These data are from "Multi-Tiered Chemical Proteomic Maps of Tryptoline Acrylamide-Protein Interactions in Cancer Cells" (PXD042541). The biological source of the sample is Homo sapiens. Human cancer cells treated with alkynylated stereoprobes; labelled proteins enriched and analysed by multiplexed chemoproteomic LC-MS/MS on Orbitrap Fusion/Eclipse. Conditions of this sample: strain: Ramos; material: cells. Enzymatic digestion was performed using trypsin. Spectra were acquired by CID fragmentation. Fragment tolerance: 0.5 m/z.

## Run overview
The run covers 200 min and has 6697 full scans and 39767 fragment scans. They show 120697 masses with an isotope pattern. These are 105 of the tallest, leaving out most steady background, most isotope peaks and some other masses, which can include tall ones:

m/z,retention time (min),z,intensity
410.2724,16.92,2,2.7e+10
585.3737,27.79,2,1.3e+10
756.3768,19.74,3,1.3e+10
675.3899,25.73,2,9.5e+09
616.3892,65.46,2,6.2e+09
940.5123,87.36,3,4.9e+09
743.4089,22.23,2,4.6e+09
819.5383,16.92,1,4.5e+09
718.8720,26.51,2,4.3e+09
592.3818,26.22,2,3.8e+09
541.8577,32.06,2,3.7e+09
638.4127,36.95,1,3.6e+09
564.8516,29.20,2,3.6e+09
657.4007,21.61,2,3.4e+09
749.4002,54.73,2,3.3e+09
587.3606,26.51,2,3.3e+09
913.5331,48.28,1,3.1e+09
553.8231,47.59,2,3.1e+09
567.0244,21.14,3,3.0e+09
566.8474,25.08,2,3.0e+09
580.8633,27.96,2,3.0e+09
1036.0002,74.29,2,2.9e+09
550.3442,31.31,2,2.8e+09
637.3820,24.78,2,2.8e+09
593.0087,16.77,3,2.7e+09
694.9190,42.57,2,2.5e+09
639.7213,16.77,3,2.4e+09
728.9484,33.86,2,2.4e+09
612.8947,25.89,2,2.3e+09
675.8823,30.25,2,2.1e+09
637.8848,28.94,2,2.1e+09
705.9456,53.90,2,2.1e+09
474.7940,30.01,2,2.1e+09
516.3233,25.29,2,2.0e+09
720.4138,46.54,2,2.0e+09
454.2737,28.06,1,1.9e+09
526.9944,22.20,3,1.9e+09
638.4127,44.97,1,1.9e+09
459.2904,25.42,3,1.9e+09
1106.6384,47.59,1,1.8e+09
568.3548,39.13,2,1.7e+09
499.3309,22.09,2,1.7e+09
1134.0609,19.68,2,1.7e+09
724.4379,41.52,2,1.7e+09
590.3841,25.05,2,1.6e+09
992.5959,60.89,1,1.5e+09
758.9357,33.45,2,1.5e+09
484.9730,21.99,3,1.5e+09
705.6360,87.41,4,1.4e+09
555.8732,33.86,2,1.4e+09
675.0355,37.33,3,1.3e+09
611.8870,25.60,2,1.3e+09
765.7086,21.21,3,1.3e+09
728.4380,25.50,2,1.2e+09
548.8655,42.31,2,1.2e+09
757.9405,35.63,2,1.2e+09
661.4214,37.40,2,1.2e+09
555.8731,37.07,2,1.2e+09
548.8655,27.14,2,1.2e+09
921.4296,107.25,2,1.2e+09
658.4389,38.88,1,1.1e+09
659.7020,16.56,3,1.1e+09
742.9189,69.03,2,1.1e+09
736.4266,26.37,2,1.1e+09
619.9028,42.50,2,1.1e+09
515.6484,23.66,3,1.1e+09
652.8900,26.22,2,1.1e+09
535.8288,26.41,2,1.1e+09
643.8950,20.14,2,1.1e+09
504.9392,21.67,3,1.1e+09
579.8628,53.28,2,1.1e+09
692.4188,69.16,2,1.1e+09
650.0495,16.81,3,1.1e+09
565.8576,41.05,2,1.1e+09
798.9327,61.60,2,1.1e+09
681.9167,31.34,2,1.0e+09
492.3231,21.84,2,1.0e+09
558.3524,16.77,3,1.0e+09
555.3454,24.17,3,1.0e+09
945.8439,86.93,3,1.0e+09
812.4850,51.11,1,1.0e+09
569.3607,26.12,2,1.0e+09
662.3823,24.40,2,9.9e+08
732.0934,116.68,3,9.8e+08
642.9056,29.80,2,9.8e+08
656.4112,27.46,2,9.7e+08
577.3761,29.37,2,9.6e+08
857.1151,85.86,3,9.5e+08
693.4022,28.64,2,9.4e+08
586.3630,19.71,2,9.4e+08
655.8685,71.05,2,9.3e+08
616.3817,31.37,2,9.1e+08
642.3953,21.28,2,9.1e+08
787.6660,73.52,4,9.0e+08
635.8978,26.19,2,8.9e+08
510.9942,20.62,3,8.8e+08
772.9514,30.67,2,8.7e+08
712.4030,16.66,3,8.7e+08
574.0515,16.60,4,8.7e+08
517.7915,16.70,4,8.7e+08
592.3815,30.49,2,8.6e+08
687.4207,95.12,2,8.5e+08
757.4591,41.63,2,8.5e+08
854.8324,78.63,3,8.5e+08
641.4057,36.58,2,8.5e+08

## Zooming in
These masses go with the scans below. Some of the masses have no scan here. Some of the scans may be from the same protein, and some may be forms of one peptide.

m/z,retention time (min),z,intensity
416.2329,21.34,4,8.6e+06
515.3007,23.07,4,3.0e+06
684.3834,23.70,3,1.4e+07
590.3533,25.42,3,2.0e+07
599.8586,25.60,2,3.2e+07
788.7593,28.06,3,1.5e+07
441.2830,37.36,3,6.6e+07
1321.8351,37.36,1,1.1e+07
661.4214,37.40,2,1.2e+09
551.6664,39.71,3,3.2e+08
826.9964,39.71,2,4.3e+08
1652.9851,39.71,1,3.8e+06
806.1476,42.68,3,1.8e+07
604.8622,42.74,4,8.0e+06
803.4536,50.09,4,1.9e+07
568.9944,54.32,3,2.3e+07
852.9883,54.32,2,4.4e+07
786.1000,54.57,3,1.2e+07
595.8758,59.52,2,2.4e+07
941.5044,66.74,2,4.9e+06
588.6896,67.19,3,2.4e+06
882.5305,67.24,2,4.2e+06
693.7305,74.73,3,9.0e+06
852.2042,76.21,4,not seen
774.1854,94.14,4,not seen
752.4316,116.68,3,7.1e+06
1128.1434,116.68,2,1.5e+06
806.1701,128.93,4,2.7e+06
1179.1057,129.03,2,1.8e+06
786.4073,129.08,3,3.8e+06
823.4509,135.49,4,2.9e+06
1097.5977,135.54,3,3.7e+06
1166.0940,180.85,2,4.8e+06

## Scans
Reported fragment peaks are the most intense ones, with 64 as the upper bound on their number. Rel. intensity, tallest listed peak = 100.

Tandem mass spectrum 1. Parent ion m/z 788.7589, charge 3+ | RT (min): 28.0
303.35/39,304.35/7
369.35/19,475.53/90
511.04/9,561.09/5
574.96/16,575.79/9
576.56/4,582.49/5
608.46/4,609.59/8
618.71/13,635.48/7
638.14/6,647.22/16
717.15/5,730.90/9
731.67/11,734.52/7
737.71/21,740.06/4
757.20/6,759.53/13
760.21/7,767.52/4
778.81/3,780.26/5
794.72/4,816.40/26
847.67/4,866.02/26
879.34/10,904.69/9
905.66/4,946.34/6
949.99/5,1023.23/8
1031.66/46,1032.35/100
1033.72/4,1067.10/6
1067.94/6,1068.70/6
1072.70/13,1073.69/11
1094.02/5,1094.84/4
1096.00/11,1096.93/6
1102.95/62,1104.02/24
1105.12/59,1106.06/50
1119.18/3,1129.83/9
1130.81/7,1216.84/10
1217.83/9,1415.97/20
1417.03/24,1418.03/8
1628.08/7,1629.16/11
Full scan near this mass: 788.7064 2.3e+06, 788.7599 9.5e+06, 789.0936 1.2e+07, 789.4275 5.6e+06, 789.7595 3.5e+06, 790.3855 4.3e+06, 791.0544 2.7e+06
Peak assignments: 303.35 [y(2)] | 635.48 [y(5)] | 734.52 [y(6)] | 847.67 [y(7)] | 904.69 [y(8)] | 1072.70 [y(10)] | 1129.83 [y(11)] | 1216.84 [y(12)] | 1415.97 [y(14)] | 1628.08 [y(16)] | 737.71 [b(1)] | 369.35 [b(1)++] | 511.04 [b(4)++] | 574.96 [b(5)++] | 618.71 [b(6)++] | 647.22 [b(7)++] | 759.53 [b(10)++] | 816.40 [b(11)++] | 1031.66 [b(15)++] | 1096.00 [b(16)++] | 757.20 [y(15)-H2O++] | 475.53 [y(4) or b(3)++] | 905.66 [y(8) M+1] | 1073.69 [y(10) M+1] | 1217.83 [y(12) M+1]
What it could be: {"(tmtpro)-K(tmtpro)PDAQSGPAGLVC(cam)GDQR": "near certain, 99%"}
Protein: DNA-directed RNA polymerase III subunit RPC5 (POLR3E, Q9NVU0)

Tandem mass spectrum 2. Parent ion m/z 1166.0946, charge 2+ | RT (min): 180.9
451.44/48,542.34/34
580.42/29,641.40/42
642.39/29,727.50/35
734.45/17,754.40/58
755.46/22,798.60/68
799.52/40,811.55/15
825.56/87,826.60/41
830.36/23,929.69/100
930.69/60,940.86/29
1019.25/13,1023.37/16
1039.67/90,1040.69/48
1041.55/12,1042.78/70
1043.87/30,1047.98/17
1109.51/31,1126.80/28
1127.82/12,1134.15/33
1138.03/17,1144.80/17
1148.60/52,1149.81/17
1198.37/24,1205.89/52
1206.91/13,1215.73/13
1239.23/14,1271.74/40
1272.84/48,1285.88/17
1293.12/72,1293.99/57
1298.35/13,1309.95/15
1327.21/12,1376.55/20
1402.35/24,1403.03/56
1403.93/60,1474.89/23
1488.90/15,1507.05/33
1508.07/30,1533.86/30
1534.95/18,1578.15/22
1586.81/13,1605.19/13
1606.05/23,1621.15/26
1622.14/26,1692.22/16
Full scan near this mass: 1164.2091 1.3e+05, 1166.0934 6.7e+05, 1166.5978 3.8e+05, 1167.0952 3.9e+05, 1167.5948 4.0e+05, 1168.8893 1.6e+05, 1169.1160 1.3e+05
Peak assignments: 451.44 [y(1)] | 580.42 [y(2)] | 727.50 [y(3)] | 798.60 [y(4)] | 929.69 [y(5)] | 1042.78 [y(6)] | 1205.89 [y(7)] | 1507.05 [y(10)] | 1578.15 [y(11)] | 542.34 [b(5)] | 641.40 [b(6)] | 754.40 [b(7)] | 825.56 [b(8)] | 1039.67 [b(10)] | 1126.80 [b(11)] | 1403.03 [b(13)] | 1533.86 [b(14)] | 1488.90 [y(10)-H2O] | 1271.74 [b(12)-H2O] | 1586.81 [b(15)-H2O] | 755.46 [b(7) M+1] | 799.52 [y(4) M+1] | 826.60 [b(8) M+1] | 930.69 [y(5) M+1] | 1040.69 [b(10) M+1] | 1043.87 [y(6) M+1] | 1127.82 [b(11) M+1] | 1206.91 [y(7) M+1] | 1403.93 [b(13) M+1] | 1508.07 [y(10) M+1] | 1534.95 [b(14) M+1]
What it could be: {"(ac)-ADLEAVLADVSYLMAM(ox)EK(tmtpro)": "near certain, 99%"}
Protein: Beta-adrenergic receptor kinase 1 (GRK2, P25098) (or a close relative)

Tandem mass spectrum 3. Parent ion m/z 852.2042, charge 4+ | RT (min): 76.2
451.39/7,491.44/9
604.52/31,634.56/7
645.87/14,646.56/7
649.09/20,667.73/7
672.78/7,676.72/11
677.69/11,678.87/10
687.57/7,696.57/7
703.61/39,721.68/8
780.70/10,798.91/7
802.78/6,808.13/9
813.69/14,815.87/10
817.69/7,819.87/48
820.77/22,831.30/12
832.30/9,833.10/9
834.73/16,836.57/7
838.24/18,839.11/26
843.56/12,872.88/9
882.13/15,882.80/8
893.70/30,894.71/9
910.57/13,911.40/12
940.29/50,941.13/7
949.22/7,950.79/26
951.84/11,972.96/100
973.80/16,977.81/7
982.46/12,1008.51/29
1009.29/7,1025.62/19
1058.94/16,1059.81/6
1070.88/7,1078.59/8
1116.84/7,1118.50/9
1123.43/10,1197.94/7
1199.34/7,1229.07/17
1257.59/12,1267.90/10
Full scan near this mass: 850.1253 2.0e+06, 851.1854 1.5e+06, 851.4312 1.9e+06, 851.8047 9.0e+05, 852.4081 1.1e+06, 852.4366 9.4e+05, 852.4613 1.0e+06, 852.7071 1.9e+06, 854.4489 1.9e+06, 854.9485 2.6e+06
Peak assignments: 634.56 [y(11)++] | 972.96 [y(14)++] | 1008.51 [y(15)++] | 1058.94 [y(16)++] | 1123.43 [y(17)++] | 1229.07 [y(19)++] | 819.87 [y(19)+++] | 1257.59 [y(20)++] | 893.70 [b(5)] | 780.70 [b(12)++] | 1118.50 [b(15)++] | 491.44 [a(2)] | 894.71 [b(5) M+1]
What it could be: {"(tmtpro)-TLC(cam)TLGPNETAPFK(tmtpro)PEGELHELSTR": "very likely, 90%"}
Protein: Neurobeachin-like protein 2 (NBEAL2, Q6ZNJ1)

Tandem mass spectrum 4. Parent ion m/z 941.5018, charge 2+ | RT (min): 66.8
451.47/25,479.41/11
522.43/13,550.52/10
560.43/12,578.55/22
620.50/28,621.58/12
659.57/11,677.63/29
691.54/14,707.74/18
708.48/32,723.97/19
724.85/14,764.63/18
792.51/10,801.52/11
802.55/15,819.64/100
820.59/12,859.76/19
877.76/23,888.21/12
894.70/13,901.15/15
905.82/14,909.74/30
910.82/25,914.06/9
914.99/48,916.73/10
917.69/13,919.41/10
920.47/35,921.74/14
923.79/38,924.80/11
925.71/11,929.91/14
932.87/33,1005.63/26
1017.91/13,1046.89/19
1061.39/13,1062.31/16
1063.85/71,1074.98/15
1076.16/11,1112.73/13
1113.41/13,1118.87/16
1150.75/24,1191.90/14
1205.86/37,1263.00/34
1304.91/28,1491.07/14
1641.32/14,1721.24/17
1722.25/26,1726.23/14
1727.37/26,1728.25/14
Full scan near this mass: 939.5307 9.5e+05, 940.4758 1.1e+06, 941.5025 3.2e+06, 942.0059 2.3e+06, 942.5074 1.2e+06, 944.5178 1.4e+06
Peak assignments: 620.50 [y(5)] | 691.54 [y(6)] | 819.64 [y(7)] | 1005.63 [y(9)] | 1118.87 [y(10)] | 1205.86 [y(11)] | 1304.91 [y(12)] | 1491.07 [y(14)] | 479.41 [b(2)] | 578.55 [b(3)] | 677.63 [b(4)] | 764.63 [b(5)] | 877.76 [b(6)] | 1063.85 [b(8)] | 1191.90 [b(9)] | 1263.00 [b(10)] | 802.55 [y(7)-NH3] | 659.57 [b(4)-H2O] | 859.76 [b(6)-H2O] | 451.47 [a(2)] | 550.52 [a(3)] | 932.87 [p-H2O++] | 621.58 [y(5) M+1] | 820.59 [y(7) M+1]
What it could be: {"(tmtpro)-SSVVSLADQAPNFSR": "near certain, 99%"}
Protein: Coiled-coil domain-containing protein 141 (CCDC141, Q6ZP82)

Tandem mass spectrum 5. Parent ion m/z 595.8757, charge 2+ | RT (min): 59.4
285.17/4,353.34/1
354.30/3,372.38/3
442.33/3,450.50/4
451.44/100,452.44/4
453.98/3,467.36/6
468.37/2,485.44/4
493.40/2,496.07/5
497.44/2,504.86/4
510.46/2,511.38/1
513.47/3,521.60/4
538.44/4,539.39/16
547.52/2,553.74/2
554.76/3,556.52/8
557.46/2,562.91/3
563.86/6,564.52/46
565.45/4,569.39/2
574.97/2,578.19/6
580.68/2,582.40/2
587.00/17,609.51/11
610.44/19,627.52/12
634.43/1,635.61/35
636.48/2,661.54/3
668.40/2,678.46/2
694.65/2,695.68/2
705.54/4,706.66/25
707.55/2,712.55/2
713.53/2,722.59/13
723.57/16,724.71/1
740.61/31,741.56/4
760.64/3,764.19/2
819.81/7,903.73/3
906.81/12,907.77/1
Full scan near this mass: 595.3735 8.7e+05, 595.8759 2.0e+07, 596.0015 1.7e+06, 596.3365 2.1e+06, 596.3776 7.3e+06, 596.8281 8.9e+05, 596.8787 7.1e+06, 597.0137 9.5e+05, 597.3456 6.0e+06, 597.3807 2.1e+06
Peak assignments: 451.44 [y(1)] | 564.52 [y(2)] | 635.61 [y(3)] | 706.66 [y(4)] | 819.81 [y(5)] | 906.81 [y(6)] | 453.98 [y(6)++] | 372.38 [b(4)] | 485.44 [b(5)] | 556.52 [b(6)] | 627.52 [b(7)] | 740.61 [b(8)] | 547.52 [y(2)-NH3] | 354.30 [b(4)-H2O] | 467.36 [b(5)-H2O] | 538.44 [b(6)-H2O] | 539.39 [b(6)-NH3] | 609.51 [b(7)-H2O] | 610.44 [b(7)-NH3] | 722.59 [b(8)-H2O] | 723.57 [b(8)-NH3] | 712.55 [a(8)] | 587.00 [p-H2O++] | 452.44 [y(1) M+1] | 557.46 [b(6) M+1] | 565.45 [y(2) M+1] | 636.48 [y(3) M+1] | 707.55 [y(4) M+1] | 724.71 [b(8)-NH3 M+1] | 741.56 [b(8) M+1] | 907.77 [y(6) M+1]
What it could be: {"NGLSLAALK(tmtpro)": "near certain, 99%"}
Protein: Histone H1.5 (H1-5, P16401)

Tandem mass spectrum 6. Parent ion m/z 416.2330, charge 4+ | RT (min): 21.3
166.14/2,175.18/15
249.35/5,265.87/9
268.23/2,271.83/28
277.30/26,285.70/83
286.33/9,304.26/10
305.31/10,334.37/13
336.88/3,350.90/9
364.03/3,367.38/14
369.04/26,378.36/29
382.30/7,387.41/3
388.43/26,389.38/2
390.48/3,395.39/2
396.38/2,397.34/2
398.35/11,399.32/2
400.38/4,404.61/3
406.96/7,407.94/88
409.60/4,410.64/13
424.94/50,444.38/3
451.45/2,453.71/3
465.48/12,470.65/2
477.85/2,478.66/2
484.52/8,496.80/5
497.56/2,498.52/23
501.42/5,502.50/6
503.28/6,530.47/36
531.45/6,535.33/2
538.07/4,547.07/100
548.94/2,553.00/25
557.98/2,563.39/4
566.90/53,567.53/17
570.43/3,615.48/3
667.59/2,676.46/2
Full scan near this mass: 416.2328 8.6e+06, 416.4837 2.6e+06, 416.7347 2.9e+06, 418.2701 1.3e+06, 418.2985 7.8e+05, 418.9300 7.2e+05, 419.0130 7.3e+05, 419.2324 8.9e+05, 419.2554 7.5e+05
Peak assignments: 175.18 [y(1)] | 304.26 [y(2)] | 530.47 [y(4)] | 265.87 [y(4)++] | 667.59 [y(5)] | 334.37 [y(5)++] | 407.94 [y(6)++] | 465.48 [y(7)++] | 547.07 [y(8)++] | 570.43 [b(2)] | 285.70 [b(2)++] | 367.38 [b(3)++] | 424.94 [b(4)++] | 498.52 [b(5)++] | 566.90 [b(6)++] | 531.45 [y(4) M+1]
What it could be: {"K(tmtpro)HYDFHILER": "very likely, 85%", "(tmtpro)-KHYDFHILER": "long shot, 5%"}
The fragments leave the site open.
Protein: R3H domain-containing protein 1 (R3HDM1, Q15032)

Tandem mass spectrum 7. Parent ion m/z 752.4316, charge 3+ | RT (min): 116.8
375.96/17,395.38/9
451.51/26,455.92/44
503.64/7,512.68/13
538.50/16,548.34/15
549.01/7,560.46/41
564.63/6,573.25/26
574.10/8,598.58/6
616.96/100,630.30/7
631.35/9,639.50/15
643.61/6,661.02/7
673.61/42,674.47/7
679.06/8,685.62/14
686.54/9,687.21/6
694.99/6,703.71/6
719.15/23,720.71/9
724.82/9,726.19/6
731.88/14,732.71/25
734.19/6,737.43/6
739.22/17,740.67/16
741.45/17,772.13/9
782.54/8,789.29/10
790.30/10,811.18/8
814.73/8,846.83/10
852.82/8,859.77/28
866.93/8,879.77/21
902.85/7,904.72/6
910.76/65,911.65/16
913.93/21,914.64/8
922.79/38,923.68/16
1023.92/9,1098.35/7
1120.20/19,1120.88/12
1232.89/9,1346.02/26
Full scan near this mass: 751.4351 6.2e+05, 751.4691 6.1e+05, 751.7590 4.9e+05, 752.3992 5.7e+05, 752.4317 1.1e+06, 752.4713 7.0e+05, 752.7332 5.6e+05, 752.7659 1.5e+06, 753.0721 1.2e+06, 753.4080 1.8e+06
Peak assignments: 451.51 [y(1)] | 538.50 [y(2)] | 685.62 [y(3)] | 910.76 [y(5)] | 455.92 [y(5)++] | 1023.92 [y(6)] | 512.68 [y(6)++] | 732.71 [y(10)++] | 560.46 [b(7)++] | 1232.89 [b(8)] | 616.96 [b(8)++] | 1346.02 [b(9)] | 673.61 [b(9)++] | 859.77 [b(12)++] | 911.65 [y(5) M+1]
What it could be: {"(tmtpro)-TEQEVDIILPQFSK(tmtpro)": "very likely, 90%"}
Protein: Rhophilin-2 (RHPN2, Q8IUC4)

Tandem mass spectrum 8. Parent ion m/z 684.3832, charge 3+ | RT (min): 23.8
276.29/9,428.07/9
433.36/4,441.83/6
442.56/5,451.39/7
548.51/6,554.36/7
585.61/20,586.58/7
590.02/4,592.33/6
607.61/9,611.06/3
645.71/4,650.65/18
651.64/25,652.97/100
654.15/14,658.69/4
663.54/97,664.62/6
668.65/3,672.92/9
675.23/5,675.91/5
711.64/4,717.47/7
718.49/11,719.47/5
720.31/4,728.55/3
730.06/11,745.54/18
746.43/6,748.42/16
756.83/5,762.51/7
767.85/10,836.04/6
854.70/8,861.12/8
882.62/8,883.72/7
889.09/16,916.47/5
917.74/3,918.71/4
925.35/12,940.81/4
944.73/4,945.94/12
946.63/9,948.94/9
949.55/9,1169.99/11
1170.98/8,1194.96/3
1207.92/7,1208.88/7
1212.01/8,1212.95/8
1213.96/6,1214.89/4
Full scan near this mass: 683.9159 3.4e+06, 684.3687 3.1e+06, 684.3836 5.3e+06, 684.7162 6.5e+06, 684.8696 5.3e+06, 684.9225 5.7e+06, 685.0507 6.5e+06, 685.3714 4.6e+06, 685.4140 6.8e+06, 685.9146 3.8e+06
Peak assignments: 276.29 [y(2)] | 944.73 [y(9)] | 585.61 [y(11)++] | 882.62 [b(5)] | 441.83 [b(5)++] | 590.02 [b(8)++] | 767.85 [b(12)++] | 854.70 [a(5)] | 745.54 [y(7) or b(4)]
What it could be: {"(tmtpro)-ALQQHPQAQGGLLETR": "near certain, 99%"}
Protein: Coiled-coil domain-containing protein 141 (CCDC141, Q6ZP82)

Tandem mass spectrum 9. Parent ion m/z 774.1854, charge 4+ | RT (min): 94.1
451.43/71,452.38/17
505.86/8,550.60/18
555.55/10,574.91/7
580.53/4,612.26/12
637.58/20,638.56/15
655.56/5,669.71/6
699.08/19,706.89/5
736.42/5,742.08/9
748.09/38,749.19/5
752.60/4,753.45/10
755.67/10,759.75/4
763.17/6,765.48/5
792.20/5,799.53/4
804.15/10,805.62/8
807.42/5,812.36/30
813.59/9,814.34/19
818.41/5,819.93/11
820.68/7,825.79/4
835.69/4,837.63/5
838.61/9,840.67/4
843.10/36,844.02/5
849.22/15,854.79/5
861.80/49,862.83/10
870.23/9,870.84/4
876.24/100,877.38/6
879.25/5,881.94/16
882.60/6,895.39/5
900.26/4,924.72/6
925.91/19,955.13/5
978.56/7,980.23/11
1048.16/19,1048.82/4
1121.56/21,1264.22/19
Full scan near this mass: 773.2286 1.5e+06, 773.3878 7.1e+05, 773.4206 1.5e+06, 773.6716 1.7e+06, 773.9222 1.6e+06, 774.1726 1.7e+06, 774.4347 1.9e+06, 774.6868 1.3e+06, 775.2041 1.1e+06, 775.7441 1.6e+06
Peak assignments: 451.43 [y(1)] | 550.60 [y(2)] | 637.58 [y(3)] | 736.42 [y(10)++] | 879.25 [y(13)++] | 555.55 [b(5)++] | 612.26 [b(6)++] | 669.71 [b(7)++] | 755.67 [b(9)++] | 812.36 [b(10)++] | 861.80 [b(11)++] | 925.91 [b(12)++] | 1121.56 [b(15)++] | 835.69 [y(5)-H2O] | 870.23 [y(13)-H2O++] | 452.38 [y(1) M+1]
What it could be: {"(tmtpro)-K(tmtpro)SSVVLDDGLVQDEFSESVK(tmtpro)": "near certain, 99%"}
Protein: Leucyl-cystinyl aminopeptidase (LNPEP, Q9UIQ6)

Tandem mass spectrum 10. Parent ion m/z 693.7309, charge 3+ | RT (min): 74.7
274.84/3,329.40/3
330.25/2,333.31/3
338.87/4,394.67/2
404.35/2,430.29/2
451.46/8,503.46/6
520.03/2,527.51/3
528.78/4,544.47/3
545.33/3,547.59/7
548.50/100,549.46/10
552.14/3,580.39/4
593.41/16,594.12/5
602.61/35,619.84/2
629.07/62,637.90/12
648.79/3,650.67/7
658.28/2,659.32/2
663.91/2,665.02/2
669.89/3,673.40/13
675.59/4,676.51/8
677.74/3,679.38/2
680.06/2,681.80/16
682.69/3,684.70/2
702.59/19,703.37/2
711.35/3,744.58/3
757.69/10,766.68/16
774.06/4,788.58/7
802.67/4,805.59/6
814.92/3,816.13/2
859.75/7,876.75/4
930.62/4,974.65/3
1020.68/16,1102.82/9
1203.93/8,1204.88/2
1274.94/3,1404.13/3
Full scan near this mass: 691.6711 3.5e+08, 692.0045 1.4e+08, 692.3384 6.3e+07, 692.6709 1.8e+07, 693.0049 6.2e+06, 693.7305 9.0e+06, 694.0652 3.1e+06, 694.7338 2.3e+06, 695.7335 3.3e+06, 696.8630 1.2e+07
Peak assignments: 451.46 [y(1)] | 548.50 [y(2)] | 274.84 [y(2)++] | 676.51 [y(3)] | 338.87 [y(3)++] | 805.59 [y(4)] | 876.75 [y(5)] | 404.35 [b(1)] | 503.46 [b(2)] | 859.75 [b(5)] | 974.65 [b(6)] | 1102.82 [b(7)] | 552.14 [b(7)++] | 1203.93 [b(8)] | 1274.94 [b(9)] | 702.59 [b(10)++] | 766.68 [b(11)++] | 544.47 [y(7)-H2O++] | 593.41 [b(8)-H2O++] | 629.07 [b(9)-H2O++] | 757.69 [b(11)-H2O++] | 602.61 [b(8)++ or b(3)] | 637.90 [b(9)++ or y(9)-NH3++] | 549.46 [y(2) M+1] | 1204.88 [b(8) M+1]
What it could be: {"(tmtpro)-VVVWADQTAEQPK(tmtpro)": "near certain, 99%"}
Protein: Kinesin-like protein KIF18A (KIF18A, Q8NI77)

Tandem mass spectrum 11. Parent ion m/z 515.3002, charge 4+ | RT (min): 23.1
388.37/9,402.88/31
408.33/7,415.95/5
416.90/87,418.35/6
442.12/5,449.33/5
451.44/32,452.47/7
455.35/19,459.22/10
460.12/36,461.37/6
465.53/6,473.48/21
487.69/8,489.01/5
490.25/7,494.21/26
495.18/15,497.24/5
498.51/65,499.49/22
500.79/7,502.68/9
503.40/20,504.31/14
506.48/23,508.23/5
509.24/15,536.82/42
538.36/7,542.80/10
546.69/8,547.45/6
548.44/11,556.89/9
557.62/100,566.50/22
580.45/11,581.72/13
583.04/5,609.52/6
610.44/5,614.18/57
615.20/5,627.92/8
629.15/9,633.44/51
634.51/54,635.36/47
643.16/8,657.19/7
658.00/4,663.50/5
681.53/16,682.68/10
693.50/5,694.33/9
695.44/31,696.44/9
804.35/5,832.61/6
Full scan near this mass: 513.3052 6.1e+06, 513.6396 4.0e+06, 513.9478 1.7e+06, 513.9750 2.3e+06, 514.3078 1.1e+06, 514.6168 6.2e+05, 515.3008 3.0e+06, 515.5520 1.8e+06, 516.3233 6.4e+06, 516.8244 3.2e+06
Peak assignments: 451.44 [y(1)] | 681.53 [y(3)] | 557.62 [y(4)++] | 614.18 [y(5)++] | 695.44 [b(3)] | 832.61 [b(4)] | 416.90 [b(4)++] | 473.48 [b(5)++] | 460.12 [b(6)+++] | 663.50 [y(3)-H2O] | 498.51 [y(7)+++ or b(7)+++] | 566.50 [y(2) or b(2)] | 696.44 [b(3) M+1]
What it could be: {"(tmtpro)-FNEHIK(tmtpro)DDK(tmtpro)": "near certain, 99%"}
Protein: R3H domain-containing protein 1 (R3HDM1, Q15032)

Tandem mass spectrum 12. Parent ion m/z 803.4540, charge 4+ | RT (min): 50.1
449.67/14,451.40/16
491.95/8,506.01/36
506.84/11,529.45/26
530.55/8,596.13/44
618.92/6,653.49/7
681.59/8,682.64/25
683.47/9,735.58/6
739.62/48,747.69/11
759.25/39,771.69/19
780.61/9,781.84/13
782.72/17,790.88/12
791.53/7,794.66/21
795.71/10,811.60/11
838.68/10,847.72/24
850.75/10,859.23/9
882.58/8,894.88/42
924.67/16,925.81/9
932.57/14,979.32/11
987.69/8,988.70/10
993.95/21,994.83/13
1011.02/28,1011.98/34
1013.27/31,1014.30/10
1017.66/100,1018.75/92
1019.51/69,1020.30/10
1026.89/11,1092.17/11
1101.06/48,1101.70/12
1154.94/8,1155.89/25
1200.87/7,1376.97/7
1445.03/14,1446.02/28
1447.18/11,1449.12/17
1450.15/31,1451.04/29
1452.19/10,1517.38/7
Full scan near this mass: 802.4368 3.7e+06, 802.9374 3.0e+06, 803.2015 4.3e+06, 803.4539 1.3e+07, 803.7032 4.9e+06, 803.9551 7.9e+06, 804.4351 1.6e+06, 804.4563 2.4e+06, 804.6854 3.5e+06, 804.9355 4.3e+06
Peak assignments: 529.45 [y(4)] | 596.13 [y(7)++] | 653.49 [y(8)++] | 759.25 [y(10)++] | 859.23 [y(12)++] | 987.69 [y(14)++] | 1101.06 [y(16)++] | 506.01 [b(3)++] | 618.92 [b(5)++] | 747.69 [b(7)++] | 790.88 [b(8)++] | 847.72 [b(9)++] | 1011.02 [b(12)++] | 894.88 [b(15)+++] | 838.68 [b(9)-H2O++] | 530.55 [y(4) M+1]
What it could be: {"(tmtpro)-C(cam)K(tmtpro)LPEQESLPNDNK(tmtpro)DILQR as its M+1 isotope": "very likely, 95%"}
Protein: Kinesin-like protein KIF18A (KIF18A, Q8NI77)

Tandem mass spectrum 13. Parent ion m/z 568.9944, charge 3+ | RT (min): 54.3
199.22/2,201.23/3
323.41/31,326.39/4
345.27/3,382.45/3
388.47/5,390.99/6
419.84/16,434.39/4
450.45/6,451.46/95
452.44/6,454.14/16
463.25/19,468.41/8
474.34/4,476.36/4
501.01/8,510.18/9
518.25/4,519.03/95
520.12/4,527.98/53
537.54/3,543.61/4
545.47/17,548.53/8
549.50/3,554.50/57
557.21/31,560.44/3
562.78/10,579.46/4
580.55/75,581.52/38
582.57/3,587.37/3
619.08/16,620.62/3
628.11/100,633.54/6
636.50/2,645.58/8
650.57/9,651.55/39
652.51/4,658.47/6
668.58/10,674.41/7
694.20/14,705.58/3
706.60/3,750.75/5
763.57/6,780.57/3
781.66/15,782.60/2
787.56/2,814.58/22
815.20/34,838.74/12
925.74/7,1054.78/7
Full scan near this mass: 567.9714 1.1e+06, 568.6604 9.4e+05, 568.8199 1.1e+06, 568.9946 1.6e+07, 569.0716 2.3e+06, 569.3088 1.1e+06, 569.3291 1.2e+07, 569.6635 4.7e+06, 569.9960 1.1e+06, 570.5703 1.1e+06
Peak assignments: 451.46 [y(1)] | 580.55 [y(2)] | 651.55 [y(3)] | 326.39 [y(3)++] | 780.57 [y(4)] | 468.41 [b(1)] | 668.58 [b(3)] | 781.66 [b(4)] | 838.74 [b(5)] | 419.84 [b(5)++] | 925.74 [b(6)] | 1054.78 [b(7)] | 527.98 [b(7)++] | 628.11 [b(9)++] | 633.54 [y(3)-H2O] | 650.57 [b(3)-H2O] | 519.03 [b(7)-H2O++] | 619.08 [b(9)-H2O++] | 452.44 [y(1) M+1] | 652.51 [y(3) M+1] | 782.60 [b(4) M+1]
What it could be: {"(tmtpro)-YISIGSEAEK(tmtpro)": "near certain, 99%"}
Protein: Leucyl-cystinyl aminopeptidase (LNPEP, Q9UIQ6)

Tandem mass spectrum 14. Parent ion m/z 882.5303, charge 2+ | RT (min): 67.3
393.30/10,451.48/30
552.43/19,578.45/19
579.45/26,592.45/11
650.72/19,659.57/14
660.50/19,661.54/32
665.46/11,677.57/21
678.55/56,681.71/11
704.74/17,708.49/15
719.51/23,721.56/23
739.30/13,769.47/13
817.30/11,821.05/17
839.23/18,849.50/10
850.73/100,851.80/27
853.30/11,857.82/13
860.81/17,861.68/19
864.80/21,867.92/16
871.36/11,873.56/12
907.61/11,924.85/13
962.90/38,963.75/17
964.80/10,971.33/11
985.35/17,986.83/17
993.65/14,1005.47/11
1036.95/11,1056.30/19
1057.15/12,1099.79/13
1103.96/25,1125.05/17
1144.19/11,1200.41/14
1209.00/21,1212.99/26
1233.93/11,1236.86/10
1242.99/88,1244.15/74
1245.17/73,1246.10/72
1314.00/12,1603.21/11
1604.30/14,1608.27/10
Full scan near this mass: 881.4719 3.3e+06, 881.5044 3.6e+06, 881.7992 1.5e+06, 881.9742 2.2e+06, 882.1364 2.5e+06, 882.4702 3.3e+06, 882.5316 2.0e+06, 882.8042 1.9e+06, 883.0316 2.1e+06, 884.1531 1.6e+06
Peak assignments: 451.48 [y(1)] | 552.43 [y(2)] | 665.46 [y(3)] | 907.61 [y(5)] | 1103.96 [y(7)] | 661.54 [b(4)] | 857.82 [b(6)] | 986.83 [b(7)] | 1099.79 [b(8)] | 1212.99 [b(9)] | 1314.00 [b(10)] | 873.56 [p-H2O++]
What it could be: {"(tmtpro)-GQGNPVELITK(tmtpro)": "very likely, 90%"}
Protein: Fanconi anemia group A protein (FANCA, O15360)

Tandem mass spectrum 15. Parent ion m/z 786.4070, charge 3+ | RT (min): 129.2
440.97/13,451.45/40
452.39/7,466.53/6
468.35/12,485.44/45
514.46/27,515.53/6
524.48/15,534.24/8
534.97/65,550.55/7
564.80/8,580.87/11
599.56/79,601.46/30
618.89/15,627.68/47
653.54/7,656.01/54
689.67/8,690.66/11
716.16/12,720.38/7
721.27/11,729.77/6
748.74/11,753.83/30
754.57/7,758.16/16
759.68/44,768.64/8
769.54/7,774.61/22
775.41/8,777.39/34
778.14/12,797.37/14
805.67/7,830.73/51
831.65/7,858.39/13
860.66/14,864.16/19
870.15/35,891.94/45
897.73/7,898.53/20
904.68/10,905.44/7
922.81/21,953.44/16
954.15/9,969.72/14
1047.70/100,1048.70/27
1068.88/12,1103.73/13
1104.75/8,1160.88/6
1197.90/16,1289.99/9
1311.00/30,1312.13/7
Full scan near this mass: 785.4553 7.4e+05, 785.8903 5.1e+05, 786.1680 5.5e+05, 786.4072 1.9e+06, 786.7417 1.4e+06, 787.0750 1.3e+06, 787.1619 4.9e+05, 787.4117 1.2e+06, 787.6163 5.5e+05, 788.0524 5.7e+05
Peak assignments: 514.46 [y(4)] | 601.46 [y(5)] | 748.74 [y(6)] | 1047.70 [y(9)] | 524.48 [y(9)++] | 1160.88 [y(10)] | 580.87 [y(10)++] | 953.44 [y(17)++] | 898.53 [b(5)] | 969.72 [b(6)] | 485.44 [b(6)++] | 1068.88 [b(7)] | 534.97 [b(7)++] | 1197.90 [b(8)] | 599.56 [b(8)++] | 1311.00 [b(9)] | 656.01 [b(9)++] | 805.67 [b(12)++] | 922.81 [b(14)++] | 870.15 [b(13)-H2O++] | 515.53 [y(4) M+1] | 1048.70 [y(9) M+1] | 1312.13 [b(9) M+1]
What it could be: {"(tmtpro)-M(ox)TLTMAVELPDSFSPELR": "very likely, 85%", "(tmtpro)-MTLTM(ox)AVELPDSFSPELR": "long shot, 15%"}
The fragments leave the site open.
Protein: Beta-adrenergic receptor kinase 1 (GRK2, P25098)

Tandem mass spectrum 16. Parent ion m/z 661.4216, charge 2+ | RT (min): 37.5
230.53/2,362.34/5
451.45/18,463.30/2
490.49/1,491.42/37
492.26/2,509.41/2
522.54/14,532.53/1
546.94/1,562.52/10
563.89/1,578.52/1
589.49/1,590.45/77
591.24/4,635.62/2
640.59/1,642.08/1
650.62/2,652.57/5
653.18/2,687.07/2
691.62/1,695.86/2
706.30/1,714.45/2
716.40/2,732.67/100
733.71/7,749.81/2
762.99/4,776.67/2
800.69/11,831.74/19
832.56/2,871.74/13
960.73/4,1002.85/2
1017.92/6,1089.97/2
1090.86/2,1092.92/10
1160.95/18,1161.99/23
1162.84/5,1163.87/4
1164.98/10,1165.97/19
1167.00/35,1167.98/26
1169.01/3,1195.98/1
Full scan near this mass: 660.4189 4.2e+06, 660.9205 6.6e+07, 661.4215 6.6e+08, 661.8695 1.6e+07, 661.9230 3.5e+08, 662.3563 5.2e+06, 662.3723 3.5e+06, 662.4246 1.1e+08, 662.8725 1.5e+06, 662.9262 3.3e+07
Peak assignments: 451.45 [y(1)] | 522.54 [y(2)] | 635.62 [y(3)] | 732.67 [y(4)] | 831.74 [y(5)] | 960.73 [y(6)] | 362.34 [b(1)] | 491.42 [b(2)] | 590.45 [b(3)] | 800.69 [b(5)] | 871.74 [b(6)] | 463.30 [a(2)] | 562.52 [a(3)] | 652.57 [p-H2O++] | 492.26 [b(2) M+1] | 733.71 [y(4) M+1] | 832.56 [y(5) M+1]
What it could be: {"(tmtpro)-GEVPLAK(tmtpro)": "near certain, 99%"}
Protein: Raftlin (RFTN1, Q14699)

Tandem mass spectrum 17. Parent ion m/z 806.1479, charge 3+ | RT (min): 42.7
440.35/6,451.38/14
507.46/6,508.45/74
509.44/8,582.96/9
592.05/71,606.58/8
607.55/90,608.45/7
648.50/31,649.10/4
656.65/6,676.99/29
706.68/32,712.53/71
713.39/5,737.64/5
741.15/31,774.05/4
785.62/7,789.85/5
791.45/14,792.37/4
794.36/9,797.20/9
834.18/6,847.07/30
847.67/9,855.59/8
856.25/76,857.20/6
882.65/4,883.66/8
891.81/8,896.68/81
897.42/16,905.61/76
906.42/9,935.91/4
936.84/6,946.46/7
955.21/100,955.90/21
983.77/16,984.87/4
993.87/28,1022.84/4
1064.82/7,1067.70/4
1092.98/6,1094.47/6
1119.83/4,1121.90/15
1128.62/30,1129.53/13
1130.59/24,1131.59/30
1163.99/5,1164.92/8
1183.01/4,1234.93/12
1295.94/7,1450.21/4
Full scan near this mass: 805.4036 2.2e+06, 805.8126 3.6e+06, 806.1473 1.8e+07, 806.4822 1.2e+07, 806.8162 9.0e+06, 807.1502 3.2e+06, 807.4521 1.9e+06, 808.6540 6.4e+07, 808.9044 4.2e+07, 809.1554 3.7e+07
Peak assignments: 451.38 [y(1)] | 508.45 [y(2)] | 607.55 [y(3)] | 706.68 [y(4)] | 936.84 [y(6)] | 993.87 [y(7)] | 1064.82 [y(8)] | 1121.90 [y(9)] | 1234.93 [y(10)] | 737.64 [b(1)] | 1067.70 [b(5)] | 1183.01 [b(6)] | 592.05 [b(6)++] | 1295.94 [b(7)] | 648.50 [b(7)++] | 676.99 [b(8)++] | 712.53 [b(9)++] | 741.15 [b(10)++] | 856.25 [b(12)++] | 905.61 [b(13)++] | 955.21 [b(14)++] | 983.77 [b(15)++] | 1164.92 [b(6)-H2O] | 896.68 [b(13)-H2O++] | 509.44 [y(2) M+1] | 608.45 [y(3) M+1]
What it could be: {"(tmtpro)-K(tmtpro)AASTDLGAGETVVGK(tmtpro)": "near certain, 99%"}
Protein: R3H domain-containing protein 1 (R3HDM1, Q15032)

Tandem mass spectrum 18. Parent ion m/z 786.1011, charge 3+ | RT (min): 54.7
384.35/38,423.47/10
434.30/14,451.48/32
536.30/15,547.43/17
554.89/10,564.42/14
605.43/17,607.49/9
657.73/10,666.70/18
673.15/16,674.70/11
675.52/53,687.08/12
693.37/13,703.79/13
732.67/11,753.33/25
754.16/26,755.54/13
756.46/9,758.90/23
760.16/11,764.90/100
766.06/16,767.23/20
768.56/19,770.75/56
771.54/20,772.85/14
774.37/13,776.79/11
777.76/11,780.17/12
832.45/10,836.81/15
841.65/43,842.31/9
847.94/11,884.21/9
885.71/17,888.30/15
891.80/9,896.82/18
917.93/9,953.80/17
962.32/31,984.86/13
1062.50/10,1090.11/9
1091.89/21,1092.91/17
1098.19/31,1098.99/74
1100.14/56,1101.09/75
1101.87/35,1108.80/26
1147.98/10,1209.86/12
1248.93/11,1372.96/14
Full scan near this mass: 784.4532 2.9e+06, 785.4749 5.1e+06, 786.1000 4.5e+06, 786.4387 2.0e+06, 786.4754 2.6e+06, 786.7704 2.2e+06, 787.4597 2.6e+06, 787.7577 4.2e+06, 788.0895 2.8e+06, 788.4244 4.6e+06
Peak assignments: 451.48 [y(1)] | 607.49 [y(2)] | 384.35 [y(3)++] | 1108.80 [y(6)] | 554.89 [y(6)++] | 1209.86 [y(7)] | 605.43 [y(7)++] | 1372.96 [y(8)] | 687.08 [y(8)++] | 841.65 [y(11)++] | 962.32 [y(13)++] | 434.30 [b(1)] | 547.43 [b(2)] | 675.52 [b(3)] | 885.71 [b(5)] | 984.86 [b(6)] | 1248.93 [b(8)] | 953.80 [b(13)++] | 755.54 [b(4)-NH3]
What it could be: {"(tmtpro)-ELQPIVYTPEDC(cam)RK(tmtpro)": "near certain, 99%"}
Protein: Kinesin-like protein KIF18A (KIF18A, Q8NI77)

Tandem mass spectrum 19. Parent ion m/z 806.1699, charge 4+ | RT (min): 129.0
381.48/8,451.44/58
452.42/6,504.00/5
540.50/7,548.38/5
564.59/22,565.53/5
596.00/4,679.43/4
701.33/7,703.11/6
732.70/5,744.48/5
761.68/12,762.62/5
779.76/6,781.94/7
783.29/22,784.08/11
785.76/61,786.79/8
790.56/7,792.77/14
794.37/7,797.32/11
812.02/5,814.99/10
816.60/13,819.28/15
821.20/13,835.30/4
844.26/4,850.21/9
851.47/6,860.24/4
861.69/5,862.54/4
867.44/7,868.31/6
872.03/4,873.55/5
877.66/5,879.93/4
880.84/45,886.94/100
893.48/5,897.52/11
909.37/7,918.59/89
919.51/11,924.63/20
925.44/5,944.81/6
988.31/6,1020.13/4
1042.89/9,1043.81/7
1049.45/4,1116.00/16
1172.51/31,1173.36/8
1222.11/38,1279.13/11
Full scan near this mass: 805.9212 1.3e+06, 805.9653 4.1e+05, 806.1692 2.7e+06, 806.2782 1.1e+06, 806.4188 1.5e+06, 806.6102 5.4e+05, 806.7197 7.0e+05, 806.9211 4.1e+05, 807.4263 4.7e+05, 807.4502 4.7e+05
Peak assignments: 451.44 [y(1)] | 564.59 [y(2)] | 779.76 [y(4)] | 873.55 [y(12)++] | 851.47 [b(5)] | 1116.00 [b(17)++] | 1172.51 [b(18)++] | 761.68 [y(4)-H2O] | 861.69 [y(5)-NH3] | 452.42 [y(1) M+1] | 565.53 [y(2) M+1]
What it could be: {"(tmtpro)-DSSQEYTDSTGIDLHEFLVNTLK(tmtpro) as its M+1 isotope": "likely, 65%", "(tmtpro)-DSSQ(deam)EYTDSTGIDLHEFLVNTLK(tmtpro)": "long shot, 10%"}
A deamidated peptide is hard to tell from a heavier isotope of the unmodified one.
Protein: R3H domain-containing protein 1 (R3HDM1, Q15032) (or a close relative), if the peptide is right

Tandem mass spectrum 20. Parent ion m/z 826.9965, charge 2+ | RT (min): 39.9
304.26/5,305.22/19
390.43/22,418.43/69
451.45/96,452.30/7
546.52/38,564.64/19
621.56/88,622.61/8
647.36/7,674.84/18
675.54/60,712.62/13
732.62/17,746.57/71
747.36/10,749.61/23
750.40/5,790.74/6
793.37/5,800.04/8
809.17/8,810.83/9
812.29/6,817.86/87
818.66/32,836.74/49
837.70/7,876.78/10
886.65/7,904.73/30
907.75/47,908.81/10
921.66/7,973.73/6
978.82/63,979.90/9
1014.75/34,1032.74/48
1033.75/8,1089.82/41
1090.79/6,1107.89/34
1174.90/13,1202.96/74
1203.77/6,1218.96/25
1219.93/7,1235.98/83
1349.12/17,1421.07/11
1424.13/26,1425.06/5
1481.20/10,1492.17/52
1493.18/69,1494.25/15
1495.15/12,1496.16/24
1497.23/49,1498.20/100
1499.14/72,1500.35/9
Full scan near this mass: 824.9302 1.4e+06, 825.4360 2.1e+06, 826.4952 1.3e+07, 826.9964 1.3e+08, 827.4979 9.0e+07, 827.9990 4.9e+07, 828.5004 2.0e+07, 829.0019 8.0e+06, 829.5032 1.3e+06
Peak assignments: 451.45 [y(1)] | 564.64 [y(2)] | 621.56 [y(3)] | 749.61 [y(4)] | 836.74 [y(5)] | 907.75 [y(6)] | 978.82 [y(7)] | 1107.89 [y(8)] | 1235.98 [y(9)] | 418.43 [b(1)] | 546.52 [b(2)] | 675.54 [b(3)] | 746.57 [b(4)] | 904.73 [b(6)] | 1032.74 [b(7)] | 1089.82 [b(8)] | 1202.96 [b(9)] | 732.62 [y(4)-NH3] | 1218.96 [y(9)-NH3] | 886.65 [b(6)-H2O] | 1014.75 [b(7)-H2O] | 390.43 [a(1)] | 876.78 [a(6)] | 1174.90 [a(9)] | 452.30 [y(1) M+1] | 622.61 [y(3) M+1] | 837.70 [y(5) M+1] | 908.81 [y(6) M+1] | 979.90 [y(7) M+1] | 1033.75 [b(7) M+1] | 1203.77 [b(9) M+1] | 1219.93 [y(9)-NH3 M+1]
What it could be: {"(tmtpro)-IQEAASQGLK(tmtpro)": "near certain, 99%"}
Protein: Raftlin (RFTN1, Q14699)

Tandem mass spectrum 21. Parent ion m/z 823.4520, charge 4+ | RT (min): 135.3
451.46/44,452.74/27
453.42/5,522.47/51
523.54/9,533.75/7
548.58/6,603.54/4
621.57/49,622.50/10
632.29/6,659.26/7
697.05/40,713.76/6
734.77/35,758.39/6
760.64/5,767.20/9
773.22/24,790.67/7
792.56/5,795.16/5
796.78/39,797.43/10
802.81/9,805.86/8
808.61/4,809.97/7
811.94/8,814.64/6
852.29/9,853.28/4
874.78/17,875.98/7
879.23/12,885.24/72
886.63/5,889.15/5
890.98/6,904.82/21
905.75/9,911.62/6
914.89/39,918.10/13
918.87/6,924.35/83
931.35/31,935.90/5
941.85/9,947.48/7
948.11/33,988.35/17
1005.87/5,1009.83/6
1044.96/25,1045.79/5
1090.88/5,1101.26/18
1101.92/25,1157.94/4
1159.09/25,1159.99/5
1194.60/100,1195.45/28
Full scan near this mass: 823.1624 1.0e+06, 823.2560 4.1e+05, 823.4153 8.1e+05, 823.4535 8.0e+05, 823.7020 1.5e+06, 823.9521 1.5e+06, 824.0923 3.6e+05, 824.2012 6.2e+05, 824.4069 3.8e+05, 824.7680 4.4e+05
Peak assignments: 451.46 [y(1)] | 522.47 [y(2)] | 621.57 [y(3)] | 904.82 [y(6)] | 1090.88 [y(8)] | 760.64 [b(10)++] | 874.78 [b(12)++] | 931.35 [b(13)++] | 988.35 [b(14)++] | 1044.96 [b(15)++] | 1101.26 [b(16)++] | 1194.60 [b(18)++] | 603.54 [y(3)-H2O] | 790.67 [y(5)-NH3] | 523.54 [y(2) M+1] | 622.50 [y(3) M+1] | 905.75 [y(6) M+1]
What it could be: {"(tmtpro)-LTYAQHQEEDDLLNLIDAPSVVAK(tmtpro)": "very likely, 90%"}
Protein: Rhophilin-2 (RHPN2, Q8IUC4)

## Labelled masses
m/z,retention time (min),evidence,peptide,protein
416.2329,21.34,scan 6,K(tmtpro)HYDFHILER (site uncertain),R3HDM1
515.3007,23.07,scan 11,(tmtpro)-FNEHIK(tmtpro)DDK(tmtpro),R3HDM1
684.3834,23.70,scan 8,(tmtpro)-ALQQHPQAQGGLLETR,CCDC141
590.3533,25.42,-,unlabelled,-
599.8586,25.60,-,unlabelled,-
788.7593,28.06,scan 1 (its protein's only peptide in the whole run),(tmtpro)-K(tmtpro)PDAQSGPAGLVC(cam)GDQR,POLR3E (rests on one peptide)
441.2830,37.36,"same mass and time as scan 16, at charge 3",(tmtpro)-GEVPLAK(tmtpro),RFTN1
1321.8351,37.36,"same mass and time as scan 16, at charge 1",(tmtpro)-GEVPLAK(tmtpro),RFTN1
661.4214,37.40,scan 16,(tmtpro)-GEVPLAK(tmtpro),RFTN1
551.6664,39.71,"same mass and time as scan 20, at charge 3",(tmtpro)-IQEAASQGLK(tmtpro),RFTN1
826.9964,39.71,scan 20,(tmtpro)-IQEAASQGLK(tmtpro),RFTN1
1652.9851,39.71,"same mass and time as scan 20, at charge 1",(tmtpro)-IQEAASQGLK(tmtpro),RFTN1
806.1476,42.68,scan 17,(tmtpro)-K(tmtpro)AASTDLGAGETVVGK(tmtpro),R3HDM1
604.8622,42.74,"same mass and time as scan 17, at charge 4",(tmtpro)-K(tmtpro)AASTDLGAGETVVGK(tmtpro),R3HDM1
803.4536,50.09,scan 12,(tmtpro)-C(cam)K(tmtpro)LPEQESLPNDNK(tmtpro)DILQR as its M+1 isotope,KIF18A
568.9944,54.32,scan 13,(tmtpro)-YISIGSEAEK(tmtpro),LNPEP
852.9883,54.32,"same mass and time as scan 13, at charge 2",(tmtpro)-YISIGSEAEK(tmtpro),LNPEP
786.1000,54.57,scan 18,(tmtpro)-ELQPIVYTPEDC(cam)RK(tmtpro),KIF18A
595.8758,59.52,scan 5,NGLSLAALK(tmtpro),H1-5
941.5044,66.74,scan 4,(tmtpro)-SSVVSLADQAPNFSR,CCDC141
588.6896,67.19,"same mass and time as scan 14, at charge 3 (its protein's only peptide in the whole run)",(tmtpro)-GQGNPVELITK(tmtpro),FANCA (rests on one peptide)
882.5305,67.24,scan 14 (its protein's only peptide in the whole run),(tmtpro)-GQGNPVELITK(tmtpro),FANCA (rests on one peptide)
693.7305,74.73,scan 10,(tmtpro)-VVVWADQTAEQPK(tmtpro),KIF18A
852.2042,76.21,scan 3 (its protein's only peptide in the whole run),(tmtpro)-TLC(cam)TLGPNETAPFK(tmtpro)PEGELHELSTR,NBEAL2 (rests on one peptide)
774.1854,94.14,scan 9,(tmtpro)-K(tmtpro)SSVVLDDGLVQDEFSESVK(tmtpro),LNPEP
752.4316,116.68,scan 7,(tmtpro)-TEQEVDIILPQFSK(tmtpro),RHPN2
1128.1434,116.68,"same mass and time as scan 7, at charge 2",(tmtpro)-TEQEVDIILPQFSK(tmtpro),RHPN2
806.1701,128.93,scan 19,(tmtpro)-DSSQEYTDSTGIDLHEFLVNTLK(tmtpro) as its M+1 isotope (uncertain),"R3HDM1 (or a close relative), if the peptide is right"
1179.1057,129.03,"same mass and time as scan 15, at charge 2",(tmtpro)-M(ox)TLTMAVELPDSFSPELR (site uncertain),GRK2
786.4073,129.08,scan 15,(tmtpro)-M(ox)TLTMAVELPDSFSPELR (site uncertain),GRK2
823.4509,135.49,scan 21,(tmtpro)-LTYAQHQEEDDLLNLIDAPSVVAK(tmtpro),RHPN2
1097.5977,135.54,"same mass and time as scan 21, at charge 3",(tmtpro)-LTYAQHQEEDDLLNLIDAPSVVAK(tmtpro),RHPN2
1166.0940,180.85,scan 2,(ac)-ADLEAVLADVSYLMAM(ox)EK(tmtpro),GRK2 (or a close relative)

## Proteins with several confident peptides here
- Scans 2 and 15: 2 peptides of Beta-adrenergic receptor kinase 1 (GRK2, P25098). These scans cover residues 2-19 and 405-422 of its 689 residues. 1 of the peptides could also come from a close relative.
- Scans 4 and 8: 2 peptides of Coiled-coil domain-containing protein 141 (CCDC141, Q6ZP82). These scans cover residues 1331-1346 and 1399-1413 of its 1530 residues.
- Scans 6, 11 and 17: 3 peptides of R3H domain-containing protein 1 (R3HDM1, Q15032). These scans cover residues 238-246, 970-985 and 1086-1095 of its 1099 residues. Scan 19 may belong here too.
- Scans 7 and 21: 2 peptides of Rhophilin-2 (RHPN2, Q8IUC4). These scans cover residues 452-489 of its 686 residues.
- Scans 9 and 13: 2 peptides of Leucyl-cystinyl aminopeptidase (LNPEP, Q9UIQ6). These scans cover residues 334-353 and 881-890 of its 1025 residues.
- Scans 10, 12 and 18: 3 peptides of Kinesin-like protein KIF18A (KIF18A, Q8NI77). These scans cover residues 613-625, 699-712 and 781-799 of its 898 residues.
- Scans 16 and 20: 2 peptides of Raftlin (RFTN1, Q14699). These scans cover residues 148-157 and 229-235 of its 578 residues.